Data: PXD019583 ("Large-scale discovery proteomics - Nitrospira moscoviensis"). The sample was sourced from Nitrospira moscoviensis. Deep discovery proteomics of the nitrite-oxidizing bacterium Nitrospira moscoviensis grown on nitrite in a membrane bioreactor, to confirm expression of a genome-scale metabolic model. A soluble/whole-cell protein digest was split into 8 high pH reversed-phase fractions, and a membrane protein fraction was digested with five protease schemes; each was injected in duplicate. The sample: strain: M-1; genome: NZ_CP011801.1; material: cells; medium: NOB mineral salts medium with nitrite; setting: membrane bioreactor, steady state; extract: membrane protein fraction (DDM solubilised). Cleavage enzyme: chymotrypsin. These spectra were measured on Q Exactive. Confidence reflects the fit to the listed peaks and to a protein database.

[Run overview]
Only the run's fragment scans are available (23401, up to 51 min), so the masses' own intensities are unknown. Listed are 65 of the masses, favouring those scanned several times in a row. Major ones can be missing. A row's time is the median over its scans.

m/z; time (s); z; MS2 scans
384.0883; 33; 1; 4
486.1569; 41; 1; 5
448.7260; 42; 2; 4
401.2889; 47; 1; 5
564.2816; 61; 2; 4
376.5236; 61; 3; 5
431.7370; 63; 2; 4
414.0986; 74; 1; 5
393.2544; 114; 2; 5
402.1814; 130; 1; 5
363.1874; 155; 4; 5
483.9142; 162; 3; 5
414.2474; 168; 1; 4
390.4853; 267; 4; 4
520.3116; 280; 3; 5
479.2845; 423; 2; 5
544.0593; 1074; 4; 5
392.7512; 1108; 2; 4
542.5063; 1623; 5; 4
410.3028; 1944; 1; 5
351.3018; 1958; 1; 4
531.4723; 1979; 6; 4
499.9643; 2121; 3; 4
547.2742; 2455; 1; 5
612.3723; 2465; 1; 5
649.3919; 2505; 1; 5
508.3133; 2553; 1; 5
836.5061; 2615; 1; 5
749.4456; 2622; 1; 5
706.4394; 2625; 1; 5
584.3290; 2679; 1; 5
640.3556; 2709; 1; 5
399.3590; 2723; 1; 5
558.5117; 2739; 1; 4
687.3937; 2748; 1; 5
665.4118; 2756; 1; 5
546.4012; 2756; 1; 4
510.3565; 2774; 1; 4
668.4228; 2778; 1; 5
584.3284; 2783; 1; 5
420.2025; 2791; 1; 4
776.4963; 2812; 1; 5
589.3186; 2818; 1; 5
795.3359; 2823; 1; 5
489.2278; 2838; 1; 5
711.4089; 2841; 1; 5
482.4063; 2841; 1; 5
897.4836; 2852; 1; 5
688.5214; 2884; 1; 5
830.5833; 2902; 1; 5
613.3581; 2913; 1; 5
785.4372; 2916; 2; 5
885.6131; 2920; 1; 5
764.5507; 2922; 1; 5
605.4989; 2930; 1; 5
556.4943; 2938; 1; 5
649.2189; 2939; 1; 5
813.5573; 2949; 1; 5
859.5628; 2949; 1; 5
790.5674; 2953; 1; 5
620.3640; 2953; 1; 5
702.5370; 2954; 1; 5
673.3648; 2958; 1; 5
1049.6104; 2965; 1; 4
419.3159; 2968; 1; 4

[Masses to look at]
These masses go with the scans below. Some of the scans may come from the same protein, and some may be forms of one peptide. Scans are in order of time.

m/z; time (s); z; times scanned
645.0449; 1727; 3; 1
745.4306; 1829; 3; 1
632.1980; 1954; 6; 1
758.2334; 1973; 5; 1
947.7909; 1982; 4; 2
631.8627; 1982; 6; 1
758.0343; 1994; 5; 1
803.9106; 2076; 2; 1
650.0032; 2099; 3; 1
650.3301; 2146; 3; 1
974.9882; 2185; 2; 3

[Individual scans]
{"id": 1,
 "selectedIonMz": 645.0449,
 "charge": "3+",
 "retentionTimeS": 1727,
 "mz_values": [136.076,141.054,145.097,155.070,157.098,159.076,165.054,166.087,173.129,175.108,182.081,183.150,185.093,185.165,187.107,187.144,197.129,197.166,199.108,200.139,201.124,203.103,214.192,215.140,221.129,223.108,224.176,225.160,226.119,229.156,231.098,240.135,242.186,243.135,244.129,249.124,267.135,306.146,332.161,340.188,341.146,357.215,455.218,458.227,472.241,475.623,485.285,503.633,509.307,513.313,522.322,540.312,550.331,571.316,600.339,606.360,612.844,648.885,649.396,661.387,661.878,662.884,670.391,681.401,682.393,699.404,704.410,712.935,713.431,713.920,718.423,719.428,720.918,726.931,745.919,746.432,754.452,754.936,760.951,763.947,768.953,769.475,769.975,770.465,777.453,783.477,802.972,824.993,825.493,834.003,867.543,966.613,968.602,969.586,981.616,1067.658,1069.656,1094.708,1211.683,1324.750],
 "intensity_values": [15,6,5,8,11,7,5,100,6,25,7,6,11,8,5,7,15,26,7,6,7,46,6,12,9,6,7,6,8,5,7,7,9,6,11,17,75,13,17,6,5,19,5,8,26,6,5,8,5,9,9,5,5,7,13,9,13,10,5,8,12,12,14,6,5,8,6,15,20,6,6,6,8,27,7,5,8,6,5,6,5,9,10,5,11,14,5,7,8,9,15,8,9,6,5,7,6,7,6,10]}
Possible sequences:
- KIDDKVGGRLKEIITTF - 99%
Matched peaks: 166.087 y1, 214.192 a2, 224.176 b2-H2O, 225.160 b2-NH3, 242.186 b2, 249.124 y2-H2O, 267.135 y2, 340.188 b3-NH3, 357.215 b3, 455.218 b4-NH3, 458.227 int(DDKV), 472.241 b4, 485.285 b9(2+), 600.339 b5, 661.387 b12-H2O(2+), 661.878 b12-NH3(2+), 670.391 b12(2+), 681.401 b6-H2O, 699.404 b6, 718.423 b13-NH3(2+), 726.931 b13(2+), 783.477 b14(2+), 824.993 b15-H2O(2+), 825.493 b15-NH3(2+), 834.003 b15(2+)

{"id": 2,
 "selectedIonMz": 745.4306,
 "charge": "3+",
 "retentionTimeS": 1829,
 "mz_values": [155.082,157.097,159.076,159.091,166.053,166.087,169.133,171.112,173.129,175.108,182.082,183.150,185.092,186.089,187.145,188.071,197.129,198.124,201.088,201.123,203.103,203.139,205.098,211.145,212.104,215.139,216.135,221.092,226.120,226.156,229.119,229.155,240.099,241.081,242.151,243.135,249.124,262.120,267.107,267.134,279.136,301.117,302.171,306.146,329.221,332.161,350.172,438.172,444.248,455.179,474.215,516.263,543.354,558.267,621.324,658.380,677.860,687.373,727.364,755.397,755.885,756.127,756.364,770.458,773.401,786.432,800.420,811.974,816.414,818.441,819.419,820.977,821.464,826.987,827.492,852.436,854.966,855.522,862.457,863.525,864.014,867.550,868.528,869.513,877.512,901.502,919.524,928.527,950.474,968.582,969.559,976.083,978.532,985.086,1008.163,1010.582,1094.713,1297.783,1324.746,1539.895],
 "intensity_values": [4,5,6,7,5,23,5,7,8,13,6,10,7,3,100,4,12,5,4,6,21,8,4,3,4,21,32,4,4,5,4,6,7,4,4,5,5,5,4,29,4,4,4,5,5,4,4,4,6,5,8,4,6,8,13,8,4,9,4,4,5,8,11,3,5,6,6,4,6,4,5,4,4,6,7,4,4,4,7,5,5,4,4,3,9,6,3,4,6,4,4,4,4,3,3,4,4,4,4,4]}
Against scan 1, the neutral mass is about 301.16 Da heavier. Shared peaks include that scan's y1 and y2. Shifted by that mass, divided by the ion's charge: scan 1's b2 to 543.354 (b5 here), b3 to 658.380 (b6 here), b4 to 773.401 (b7 here), b5 to 901.502 (b8 here), b12(2+) to 820.977 (b15(2+) here).
Possible sequences:
- TISKIDDKVGGRLKEIITTF - 99%
Matched peaks: 166.087 y1, 187.145 a2, 197.129 b2-H2O, 215.139 b2, 249.124 y2-H2O, 267.134 y2, 302.171 b3, 329.221 int(ISK), 350.172 y3-H2O, 444.248 int(SKID), 543.354 b5, 658.380 b6, 755.397 b7-H2O, 773.401 b7, 811.974 b15-H2O(2+), 820.977 b15(2+), 877.512 b16(2+), 901.502 b8, 1010.582 y18(2+)

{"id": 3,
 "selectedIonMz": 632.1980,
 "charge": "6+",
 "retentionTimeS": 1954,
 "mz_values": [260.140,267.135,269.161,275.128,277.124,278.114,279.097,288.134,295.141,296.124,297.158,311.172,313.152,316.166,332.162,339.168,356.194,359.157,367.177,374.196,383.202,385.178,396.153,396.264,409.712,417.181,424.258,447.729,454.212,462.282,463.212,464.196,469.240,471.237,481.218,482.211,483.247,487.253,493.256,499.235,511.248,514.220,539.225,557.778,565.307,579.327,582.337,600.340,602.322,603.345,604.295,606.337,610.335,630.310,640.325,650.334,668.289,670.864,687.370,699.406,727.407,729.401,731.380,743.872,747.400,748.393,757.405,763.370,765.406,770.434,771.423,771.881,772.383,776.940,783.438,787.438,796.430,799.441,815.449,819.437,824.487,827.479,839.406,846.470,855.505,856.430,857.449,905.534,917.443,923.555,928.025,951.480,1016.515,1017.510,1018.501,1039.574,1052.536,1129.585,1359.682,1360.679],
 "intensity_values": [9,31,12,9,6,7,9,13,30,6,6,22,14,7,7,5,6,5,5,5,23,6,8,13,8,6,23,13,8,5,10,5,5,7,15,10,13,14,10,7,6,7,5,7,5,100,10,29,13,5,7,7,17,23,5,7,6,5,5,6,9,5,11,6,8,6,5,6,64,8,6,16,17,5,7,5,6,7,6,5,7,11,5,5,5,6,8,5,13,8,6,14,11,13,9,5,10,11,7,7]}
Possible sequences:
- VQQHHPEVKKEIVTISKIDDKVGGRLKEIITTF via the M+2 peak - 90%
Matched peaks: 267.135 y2, 339.168 b3-NH3, 356.194 b3, 469.240 b8-H2O(2+), 493.256 b4, 602.322 a5, 606.337 b10(2+), 630.310 b5, 670.864 b11(2+), 727.407 b12(2+), 776.940 b13(2+), 846.470 y15(2+), 1039.574 b18-NH3(2+)

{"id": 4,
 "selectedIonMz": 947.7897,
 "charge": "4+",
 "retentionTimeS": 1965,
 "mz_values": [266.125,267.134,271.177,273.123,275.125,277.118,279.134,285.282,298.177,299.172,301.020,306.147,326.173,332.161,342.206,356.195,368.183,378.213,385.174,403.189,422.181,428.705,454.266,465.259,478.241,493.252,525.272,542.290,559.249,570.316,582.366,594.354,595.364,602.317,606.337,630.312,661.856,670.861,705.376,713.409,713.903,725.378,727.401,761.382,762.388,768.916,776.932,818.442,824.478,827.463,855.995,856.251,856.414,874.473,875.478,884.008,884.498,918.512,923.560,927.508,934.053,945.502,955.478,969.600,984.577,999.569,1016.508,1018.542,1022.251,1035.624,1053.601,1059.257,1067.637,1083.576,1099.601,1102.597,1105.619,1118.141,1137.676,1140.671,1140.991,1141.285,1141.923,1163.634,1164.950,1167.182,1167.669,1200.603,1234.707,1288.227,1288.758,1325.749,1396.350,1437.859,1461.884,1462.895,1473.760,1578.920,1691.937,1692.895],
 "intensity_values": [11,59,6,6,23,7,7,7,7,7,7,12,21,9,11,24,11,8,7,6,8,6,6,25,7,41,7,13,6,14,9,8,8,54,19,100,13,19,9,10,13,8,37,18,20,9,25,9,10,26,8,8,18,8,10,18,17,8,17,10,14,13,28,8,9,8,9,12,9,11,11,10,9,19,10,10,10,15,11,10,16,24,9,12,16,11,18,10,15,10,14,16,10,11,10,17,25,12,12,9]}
Possible sequences:
- VQQHHPEVKKEIVTISKIDDKVGGRLKEIITTF via the M+2 peak - 99%
Matched peaks: 266.125 int(QH), 267.134 y2, 275.125 int(HH), 326.173 int(PEV), 342.206 int(EIV), 356.195 b3, 368.183 y3, 428.705 b7(2+), 454.266 int(PEVK), 465.259 a4, 478.241 b8(2+), 493.252 b4, 542.290 b9(2+), 582.366 int(PEVKK), 594.354 y5, 602.317 a5, 606.337 b10(2+), 630.312 b5, 661.856 b11-H2O(2+), 670.861 b11(2+), 705.376 y6-H2O, 727.401 b12(2+), 776.932 b13(2+), 818.442 b21(3+), 827.463 b14(2+), 856.414 b7, 875.478 b15-NH3(2+), 884.008 b15(2+), 918.512 b16-H2O(2+), 927.508 b16(2+), 955.478 b8, 1083.576 b9, 1105.619 b19(2+), 1167.182 y21(2+), 1234.707 y11, 1288.227 y23(2+), 1461.884 y13, 1462.895 y13 isotope, 1578.920 y28(2+), 1691.937 y15

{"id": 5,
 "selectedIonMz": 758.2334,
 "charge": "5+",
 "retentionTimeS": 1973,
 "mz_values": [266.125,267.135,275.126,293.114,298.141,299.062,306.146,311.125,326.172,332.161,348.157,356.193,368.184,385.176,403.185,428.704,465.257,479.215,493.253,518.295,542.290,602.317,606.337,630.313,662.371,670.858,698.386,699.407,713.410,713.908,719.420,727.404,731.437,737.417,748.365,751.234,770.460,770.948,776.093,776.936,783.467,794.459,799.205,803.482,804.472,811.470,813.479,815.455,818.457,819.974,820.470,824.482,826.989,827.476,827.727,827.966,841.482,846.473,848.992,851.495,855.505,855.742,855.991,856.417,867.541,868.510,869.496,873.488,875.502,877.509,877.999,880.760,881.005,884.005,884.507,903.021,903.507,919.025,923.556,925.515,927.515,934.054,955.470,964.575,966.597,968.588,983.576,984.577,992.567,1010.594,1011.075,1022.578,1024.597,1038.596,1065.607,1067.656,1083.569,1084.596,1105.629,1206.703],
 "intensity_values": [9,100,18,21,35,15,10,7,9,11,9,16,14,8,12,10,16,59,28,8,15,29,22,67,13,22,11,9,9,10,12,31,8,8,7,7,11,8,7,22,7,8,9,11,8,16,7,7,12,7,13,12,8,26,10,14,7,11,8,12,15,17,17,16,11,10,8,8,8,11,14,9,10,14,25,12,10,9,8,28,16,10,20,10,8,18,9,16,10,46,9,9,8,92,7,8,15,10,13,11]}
Possible sequences:
- VQQHHPEVKKEIVTISKIDDKVGGRLKEIITTF via the M+1 peak - 99%
Matched peaks: 267.135 y2, 326.172 int(PEV), 356.193 b3, 368.184 y3, 403.185 int(QHH), 428.704 b7(2+), 465.257 a4, 493.253 b4, 518.295 b13(3+), 542.290 b9(2+), 602.317 a5, 606.337 b10(2+), 630.313 b5, 670.858 b11(2+), 727.404 b12(2+), 731.437 y13(2+), 737.417 b19(3+), 776.936 b13(2+), 818.457 b21(3+), 846.473 y15(2+), 851.495 y7, 856.417 b7, 875.502 b15-NH3(2+), 884.005 b15(2+), 884.507 b15(2+) isotope, 903.021 y16(2+), 927.515 b16(2+), 955.470 b8, 964.575 y8, 1010.594 y18(2+), 1083.569 b9, 1105.629 b19(2+)

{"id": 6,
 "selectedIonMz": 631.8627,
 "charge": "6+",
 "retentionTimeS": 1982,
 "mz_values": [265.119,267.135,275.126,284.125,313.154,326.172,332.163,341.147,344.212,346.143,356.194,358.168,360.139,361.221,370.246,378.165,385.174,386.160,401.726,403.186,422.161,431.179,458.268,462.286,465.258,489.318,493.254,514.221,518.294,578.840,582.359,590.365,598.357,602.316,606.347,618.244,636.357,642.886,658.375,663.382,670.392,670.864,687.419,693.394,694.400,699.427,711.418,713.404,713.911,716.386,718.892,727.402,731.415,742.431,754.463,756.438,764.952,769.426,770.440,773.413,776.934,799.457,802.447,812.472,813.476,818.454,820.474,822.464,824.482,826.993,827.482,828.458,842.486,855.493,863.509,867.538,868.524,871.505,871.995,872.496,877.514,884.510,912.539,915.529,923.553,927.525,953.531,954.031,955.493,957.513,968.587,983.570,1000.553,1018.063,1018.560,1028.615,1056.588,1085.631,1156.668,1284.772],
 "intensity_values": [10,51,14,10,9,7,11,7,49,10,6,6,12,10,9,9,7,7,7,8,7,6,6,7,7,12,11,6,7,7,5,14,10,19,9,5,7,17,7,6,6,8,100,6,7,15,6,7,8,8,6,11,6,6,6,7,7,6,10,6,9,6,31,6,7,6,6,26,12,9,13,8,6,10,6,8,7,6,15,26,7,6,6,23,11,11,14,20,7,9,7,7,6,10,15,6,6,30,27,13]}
Possible sequences:
- VQQHHPEVKKEIVTISKIDDKVGGRLKEIITTF - 90%
Matched peaks: 267.135 y2, 356.194 b3, 465.258 a4, 493.254 b4, 518.294 b13(3+), 606.347 b10(2+), 670.864 b11(2+), 718.892 b12-NH3(2+), 727.402 b12(2+), 776.934 b13(2+), 818.454 b21(3+), 927.525 b16(2+), 955.493 b8

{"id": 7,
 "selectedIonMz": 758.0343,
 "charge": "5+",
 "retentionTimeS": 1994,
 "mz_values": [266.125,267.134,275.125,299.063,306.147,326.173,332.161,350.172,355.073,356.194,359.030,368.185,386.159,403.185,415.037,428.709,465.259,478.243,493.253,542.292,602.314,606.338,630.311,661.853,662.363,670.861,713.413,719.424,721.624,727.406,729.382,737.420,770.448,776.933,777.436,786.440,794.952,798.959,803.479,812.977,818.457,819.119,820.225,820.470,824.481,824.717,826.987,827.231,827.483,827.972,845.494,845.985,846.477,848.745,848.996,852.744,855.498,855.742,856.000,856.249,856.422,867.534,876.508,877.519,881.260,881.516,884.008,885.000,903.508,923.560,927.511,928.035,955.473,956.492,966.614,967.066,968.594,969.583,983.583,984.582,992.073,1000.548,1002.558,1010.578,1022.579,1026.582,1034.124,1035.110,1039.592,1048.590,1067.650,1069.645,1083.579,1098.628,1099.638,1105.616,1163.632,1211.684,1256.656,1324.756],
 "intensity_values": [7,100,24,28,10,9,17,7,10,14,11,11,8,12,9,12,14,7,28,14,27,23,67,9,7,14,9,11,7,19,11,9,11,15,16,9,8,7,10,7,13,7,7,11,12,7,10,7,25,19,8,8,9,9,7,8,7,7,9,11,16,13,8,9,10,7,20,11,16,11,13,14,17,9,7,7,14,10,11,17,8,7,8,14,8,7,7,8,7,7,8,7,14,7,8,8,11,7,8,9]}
The same neutral mass as scan 6, at another charge and at about the same time. The peaks in common include that scan's b8, b10(2+), b11(2+), b12(2+), b13(2+), b16(2+), b21(3+) and y2.
Possible sequences:
- VQQHHPEVKKEIVTISKIDDKVGGRLKEIITTF - 99%
Matched peaks: 267.134 y2, 326.173 int(PEV), 350.172 y3-H2O, 356.194 b3, 368.185 y3, 403.185 int(QHH), 428.709 b7(2+), 465.259 a4, 478.243 b8(2+), 493.253 b4, 542.292 b9(2+), 606.338 b10(2+), 630.311 b5, 661.853 b11-H2O(2+), 670.861 b11(2+), 727.406 b12(2+), 737.420 b19(3+), 776.933 b13(2+), 777.436 b13(2+) isotope, 818.457 b21(3+), 846.477 y15(2+), 856.422 b7, 884.008 b15(2+), 927.511 b16(2+), 955.473 b8, 967.066 y17(2+), 1010.578 y18(2+), 1039.592 b18-NH3(2+), 1083.579 b9, 1098.628 y29(3+), 1105.616 b19(2+), 1211.684 b10

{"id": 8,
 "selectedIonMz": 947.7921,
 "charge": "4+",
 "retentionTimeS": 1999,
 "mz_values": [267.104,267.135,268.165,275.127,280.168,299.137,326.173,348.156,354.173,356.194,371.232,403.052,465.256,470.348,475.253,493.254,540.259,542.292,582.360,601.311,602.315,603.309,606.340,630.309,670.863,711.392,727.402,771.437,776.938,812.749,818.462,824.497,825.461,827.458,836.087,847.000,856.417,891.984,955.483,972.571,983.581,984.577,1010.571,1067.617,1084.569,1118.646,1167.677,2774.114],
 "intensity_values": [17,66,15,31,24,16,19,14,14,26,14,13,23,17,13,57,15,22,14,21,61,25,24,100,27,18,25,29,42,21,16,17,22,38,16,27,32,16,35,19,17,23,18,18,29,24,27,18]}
Possible sequences:
- VQQHHPEVKKEIVTISKIDDKVGGRLKEIITTF via the M+2 peak - 90%
Matched peaks: 267.135 y2, 275.127 int(HH), 326.173 int(PEV), 356.194 b3, 371.232 int(KEI), 465.256 a4, 475.253 b4-H2O, 493.254 b4, 542.292 b9(2+), 602.315 a5, 606.340 b10(2+), 630.309 b5, 670.863 b11(2+), 727.402 b12(2+), 776.938 b13(2+), 818.462 b21(3+), 827.458 b14(2+), 856.417 b7, 955.483 b8, 1010.571 y18(2+)

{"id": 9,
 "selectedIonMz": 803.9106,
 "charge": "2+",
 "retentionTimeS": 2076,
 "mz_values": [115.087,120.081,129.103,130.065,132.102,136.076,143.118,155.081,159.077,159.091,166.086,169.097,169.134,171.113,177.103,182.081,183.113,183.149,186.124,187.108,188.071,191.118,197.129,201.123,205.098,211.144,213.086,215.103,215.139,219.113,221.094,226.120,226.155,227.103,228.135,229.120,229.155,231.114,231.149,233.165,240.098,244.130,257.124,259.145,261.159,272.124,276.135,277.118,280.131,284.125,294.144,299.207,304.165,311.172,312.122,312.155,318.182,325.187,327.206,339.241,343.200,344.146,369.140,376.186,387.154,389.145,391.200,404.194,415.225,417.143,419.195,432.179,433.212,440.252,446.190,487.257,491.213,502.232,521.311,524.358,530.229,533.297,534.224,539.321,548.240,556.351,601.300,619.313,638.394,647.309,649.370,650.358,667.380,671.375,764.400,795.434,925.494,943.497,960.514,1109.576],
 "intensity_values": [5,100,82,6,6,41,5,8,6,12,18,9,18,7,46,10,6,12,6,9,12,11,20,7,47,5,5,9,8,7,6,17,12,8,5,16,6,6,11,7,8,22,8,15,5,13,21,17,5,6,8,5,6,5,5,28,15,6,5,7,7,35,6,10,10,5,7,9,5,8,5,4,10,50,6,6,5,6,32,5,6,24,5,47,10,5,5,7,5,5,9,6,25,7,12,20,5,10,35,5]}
Possible sequences:
- GFLDDVPVDKVQQF - 99%
Matched peaks: 120.081 imm. F, 166.086 y1, 177.103 a2, 205.098 b2, 276.135 y2-H2O, 277.118 y2-NH3, 294.144 y2, 312.155 int(DVP), 318.182 b3, 343.200 int(VDK), 344.146 int(LDD), 376.186 int(FLD), 404.194 y3-H2O, 433.212 b4, 440.252 int(PVDK), 491.213 int(FLDD), 530.229 b5-H2O, 539.321 int(PVDKV), 548.240 b5, 619.313 a6, 647.309 b6, 649.370 y5, 667.380 int(PVDKVQ), 764.400 y6, 943.497 y8-NH3, 960.514 y8

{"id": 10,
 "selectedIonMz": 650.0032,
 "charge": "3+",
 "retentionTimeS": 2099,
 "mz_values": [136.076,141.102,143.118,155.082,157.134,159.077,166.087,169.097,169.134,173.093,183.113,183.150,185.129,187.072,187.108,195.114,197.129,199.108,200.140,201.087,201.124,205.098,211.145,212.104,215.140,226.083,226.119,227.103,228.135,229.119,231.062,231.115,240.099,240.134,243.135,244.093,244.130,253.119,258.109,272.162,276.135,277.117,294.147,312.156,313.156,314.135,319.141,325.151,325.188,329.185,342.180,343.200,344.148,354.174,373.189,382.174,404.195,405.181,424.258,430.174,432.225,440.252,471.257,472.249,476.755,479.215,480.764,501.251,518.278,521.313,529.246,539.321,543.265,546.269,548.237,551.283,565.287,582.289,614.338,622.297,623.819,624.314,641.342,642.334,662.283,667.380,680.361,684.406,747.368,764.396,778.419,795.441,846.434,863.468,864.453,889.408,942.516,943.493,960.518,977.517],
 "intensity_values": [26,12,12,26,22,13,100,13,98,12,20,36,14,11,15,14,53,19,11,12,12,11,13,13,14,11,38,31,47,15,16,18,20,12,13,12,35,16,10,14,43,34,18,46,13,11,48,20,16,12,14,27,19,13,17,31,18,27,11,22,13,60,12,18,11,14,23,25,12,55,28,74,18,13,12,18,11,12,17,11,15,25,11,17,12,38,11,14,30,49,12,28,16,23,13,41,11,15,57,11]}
Compared with scan 9, the neutral mass is about 341.18 Da heavier. Recurring here: that scan's y1, y2, y6 and y8. Moved by the same mass: that scan's b2 to 546.269 (b6 here), b5 to 889.408 (b9 here).
Possible sequences:
- AGVNGFLDDVPVDKVQQF - 99%
Matched peaks: 166.087 y1, 200.140 a3, 228.135 b3, 276.135 y2-H2O, 277.117 y2-NH3, 294.147 y2, 312.156 int(DVP), 319.141 int(NGF), 325.151 b4-NH3, 325.188 y5(2+), 342.180 b4, 343.200 int(VDK), 344.148 int(LDD), 382.174 b5-NH3, 404.195 y3-H2O, 405.181 y3-NH3, 432.225 int(NGFL), 440.252 int(PVDK), 471.257 int(DKVQ), 472.249 y8-NH3(2+), 480.764 y8(2+), 529.246 b6-NH3, 539.321 int(PVDKV), 546.269 b6, 641.342 b7-H2O, 667.380 int(PVDKVQ), 747.368 y6-NH3, 764.396 y6, 846.434 y7-NH3, 863.468 y7, 889.408 b9, 942.516 y8-H2O, 943.493 y8-NH3, 960.518 y8

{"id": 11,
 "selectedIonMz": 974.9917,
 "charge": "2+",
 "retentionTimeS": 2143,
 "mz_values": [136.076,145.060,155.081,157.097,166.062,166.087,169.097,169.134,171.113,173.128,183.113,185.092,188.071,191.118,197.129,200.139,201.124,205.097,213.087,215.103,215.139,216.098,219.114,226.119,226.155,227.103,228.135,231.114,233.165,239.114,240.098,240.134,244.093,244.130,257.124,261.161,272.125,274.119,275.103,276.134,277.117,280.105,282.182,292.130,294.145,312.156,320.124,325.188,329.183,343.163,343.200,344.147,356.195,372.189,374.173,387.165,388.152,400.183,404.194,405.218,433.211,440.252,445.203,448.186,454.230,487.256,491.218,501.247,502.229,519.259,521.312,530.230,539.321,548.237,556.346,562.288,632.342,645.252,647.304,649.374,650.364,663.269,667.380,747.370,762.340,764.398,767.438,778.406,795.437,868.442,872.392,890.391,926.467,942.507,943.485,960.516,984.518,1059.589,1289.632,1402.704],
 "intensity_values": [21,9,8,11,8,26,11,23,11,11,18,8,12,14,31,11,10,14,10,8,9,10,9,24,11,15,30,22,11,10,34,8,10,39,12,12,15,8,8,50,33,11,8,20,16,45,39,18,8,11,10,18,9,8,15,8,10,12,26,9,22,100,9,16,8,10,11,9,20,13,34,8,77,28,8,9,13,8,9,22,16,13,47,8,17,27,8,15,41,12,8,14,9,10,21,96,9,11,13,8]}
Compared with scan 10, this peptide measures about 0.98 Da heavier. The peaks in common include that scan's b3, y1, y2, y6 and y8. Moved by the same mass: scan 10's b4 to 343.163, b9 to 890.391.
Possible sequences:
- AGVN[Deamidated]GFLDDVPVDKVQQF - 99%
Matched peaks: 166.087 y1, 200.139 a3, 228.135 b3, 272.125 int(GVN[Deamidated]), 276.134 y2-H2O, 277.117 y2-NH3, 294.145 y2, 312.156 int(DVP), 320.124 int(N[Deamidated]GF), 343.163 b4, 343.200 int(VDK), 344.147 int(LDD), 356.195 int(VQQ), 372.189 a5, 400.183 b5, 404.194 y3-H2O, 433.211 int(N[Deamidated]GFL), 440.252 int(PVDK), 491.218 int(FLDD), 530.230 b6-NH3, 539.321 int(PVDKV), 632.342 y5-NH3, 649.374 y5, 667.380 int(PVDKVQ), 747.370 y6-NH3, 764.398 y6, 872.392 b9-H2O, 890.391 b9, 942.507 y8-H2O, 943.485 y8-NH3, 960.516 y8, 1059.589 y9, 1289.632 y11

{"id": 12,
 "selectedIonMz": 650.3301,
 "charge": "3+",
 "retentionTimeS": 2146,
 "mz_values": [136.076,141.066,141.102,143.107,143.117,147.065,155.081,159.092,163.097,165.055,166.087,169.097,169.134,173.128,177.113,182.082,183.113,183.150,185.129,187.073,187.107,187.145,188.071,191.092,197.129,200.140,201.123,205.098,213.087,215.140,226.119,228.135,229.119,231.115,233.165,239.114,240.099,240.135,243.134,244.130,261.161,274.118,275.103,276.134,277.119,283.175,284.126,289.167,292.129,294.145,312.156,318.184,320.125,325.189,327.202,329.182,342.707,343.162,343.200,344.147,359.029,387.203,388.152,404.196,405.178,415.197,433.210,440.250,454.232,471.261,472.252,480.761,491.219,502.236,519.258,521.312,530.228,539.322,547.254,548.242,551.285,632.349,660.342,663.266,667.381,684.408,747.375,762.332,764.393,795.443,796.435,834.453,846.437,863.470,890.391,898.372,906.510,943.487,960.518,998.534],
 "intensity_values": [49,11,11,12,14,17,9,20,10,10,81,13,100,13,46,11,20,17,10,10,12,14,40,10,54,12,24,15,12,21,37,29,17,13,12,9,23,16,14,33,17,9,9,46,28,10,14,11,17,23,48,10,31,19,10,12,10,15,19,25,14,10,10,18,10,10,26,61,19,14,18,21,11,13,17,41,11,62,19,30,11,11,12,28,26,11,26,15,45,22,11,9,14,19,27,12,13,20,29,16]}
The same neutral mass as scan 11, at another charge and at about the same time. Shared peaks include scan 11's b3, b4, b9, y1, y2, y6 and y8.
Possible sequences:
- AGVN[Deamidated]GFLDDVPVDKVQQF - 95%
Matched peaks: 166.087 y1, 200.140 a3, 228.135 b3, 276.134 y2-H2O, 277.119 y2-NH3, 294.145 y2, 312.156 int(DVP), 318.184 int(GFL), 320.125 int(N[Deamidated]GF), 325.189 y5(2+), 343.162 b4, 343.200 int(VDK), 344.147 int(LDD), 404.196 y3-H2O, 405.178 y3-NH3, 433.210 int(N[Deamidated]GFL), 440.250 int(PVDK), 471.261 int(DKVQ), 472.252 y8-NH3(2+), 480.761 y8(2+), 491.219 int(FLDD), 519.258 a6, 530.228 b6-NH3, 539.322 int(PVDKV), 547.254 b6, 632.349 y5-NH3, 660.342 b7, 667.381 int(PVDKVQ), 747.375 y6-NH3, 764.393 y6, 846.437 y7-NH3, 863.470 y7, 890.391 b9, 943.487 y8-NH3, 960.518 y8

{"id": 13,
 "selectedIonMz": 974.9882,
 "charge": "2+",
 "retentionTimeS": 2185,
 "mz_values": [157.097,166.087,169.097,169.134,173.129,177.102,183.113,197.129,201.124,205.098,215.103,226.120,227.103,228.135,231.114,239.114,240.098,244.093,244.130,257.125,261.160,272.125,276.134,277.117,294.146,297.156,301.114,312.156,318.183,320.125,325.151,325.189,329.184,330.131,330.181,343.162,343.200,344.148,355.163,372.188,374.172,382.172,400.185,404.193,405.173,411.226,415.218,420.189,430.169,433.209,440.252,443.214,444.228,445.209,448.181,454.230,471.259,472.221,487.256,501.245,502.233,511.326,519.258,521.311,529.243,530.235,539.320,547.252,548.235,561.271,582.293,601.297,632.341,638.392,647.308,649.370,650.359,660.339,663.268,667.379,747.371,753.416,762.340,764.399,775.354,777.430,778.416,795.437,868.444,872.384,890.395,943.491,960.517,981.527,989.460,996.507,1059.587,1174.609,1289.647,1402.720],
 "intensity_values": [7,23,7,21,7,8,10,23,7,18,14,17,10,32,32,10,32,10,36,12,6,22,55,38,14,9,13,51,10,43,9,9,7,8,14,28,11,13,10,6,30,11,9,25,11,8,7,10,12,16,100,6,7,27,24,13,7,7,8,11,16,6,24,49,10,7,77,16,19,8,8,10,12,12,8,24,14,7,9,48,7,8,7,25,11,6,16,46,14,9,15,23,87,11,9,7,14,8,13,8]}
Same neutral mass as scan 12, in a different charge state. Recurring here: scan 12's b4, b6, b7, b9, y1, y2, y6 and y8.
Possible sequences:
- AGVN[Deamidated]GFLDDVPVDKVQQF - 99%
Matched peaks: 166.087 y1, 228.135 b3, 272.125 int(GVN[Deamidated]), 276.134 y2-H2O, 277.117 y2-NH3, 294.146 y2, 312.156 int(DVP), 318.183 int(GFL), 320.125 int(N[Deamidated]GF), 325.151 b4-H2O, 330.131 int(DDV), 343.162 b4, 343.200 int(VDK), 344.148 int(LDD), 372.188 a5, 382.172 b5-H2O, 400.185 b5, 404.193 y3-H2O, 405.173 y3-NH3, 411.226 int(DVPV), 433.209 int(N[Deamidated]GFL), 440.252 int(PVDK), 443.214 int(LDDV), 471.259 int(DKVQ), 519.258 a6, 529.243 b6-H2O, 539.320 int(PVDKV), 547.252 b6, 632.341 y5-NH3, 649.370 y5, 660.339 b7, 667.379 int(PVDKVQ), 747.371 y6-NH3, 764.399 y6, 775.354 b8, 872.384 b9-H2O, 890.395 b9, 943.491 y8-NH3, 960.517 y8, 989.460 b10, 1059.587 y9, 1174.609 y10, 1289.647 y11, 1402.720 y12

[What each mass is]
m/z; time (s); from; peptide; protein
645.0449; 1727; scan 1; KIDDKVGGRLKEIITTF; atpA
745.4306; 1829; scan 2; TISKIDDKVGGRLKEIITTF; atpA
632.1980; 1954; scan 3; VQQHHPEVKKEIVTISKIDDKVGGRLKEIITTF via the M+2 peak; atpA
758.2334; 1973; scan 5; VQQHHPEVKKEIVTISKIDDKVGGRLKEIITTF via the M+1 peak; atpA
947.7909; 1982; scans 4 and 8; VQQHHPEVKKEIVTISKIDDKVGGRLKEIITTF via the M+2 peak; atpA
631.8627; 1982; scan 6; VQQHHPEVKKEIVTISKIDDKVGGRLKEIITTF; atpA
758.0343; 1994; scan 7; VQQHHPEVKKEIVTISKIDDKVGGRLKEIITTF; atpA
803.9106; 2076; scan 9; GFLDDVPVDKVQQF; atpA
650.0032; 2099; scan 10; AGVNGFLDDVPVDKVQQF; atpA
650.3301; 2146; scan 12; AGVN[Deamidated]GFLDDVPVDKVQQF; atpA
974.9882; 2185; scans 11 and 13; AGVN[Deamidated]GFLDDVPVDKVQQF; atpA

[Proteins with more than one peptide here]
- Scans 1, 2, 3, 4, 5, 6, 7, 8, 9, 10, 11, 12 and 13: 5 peptides of ATP synthase subunit alpha (atpA, A0A0K2G725). These scans cover residues 439-456 and 464-496 of its 505 residues.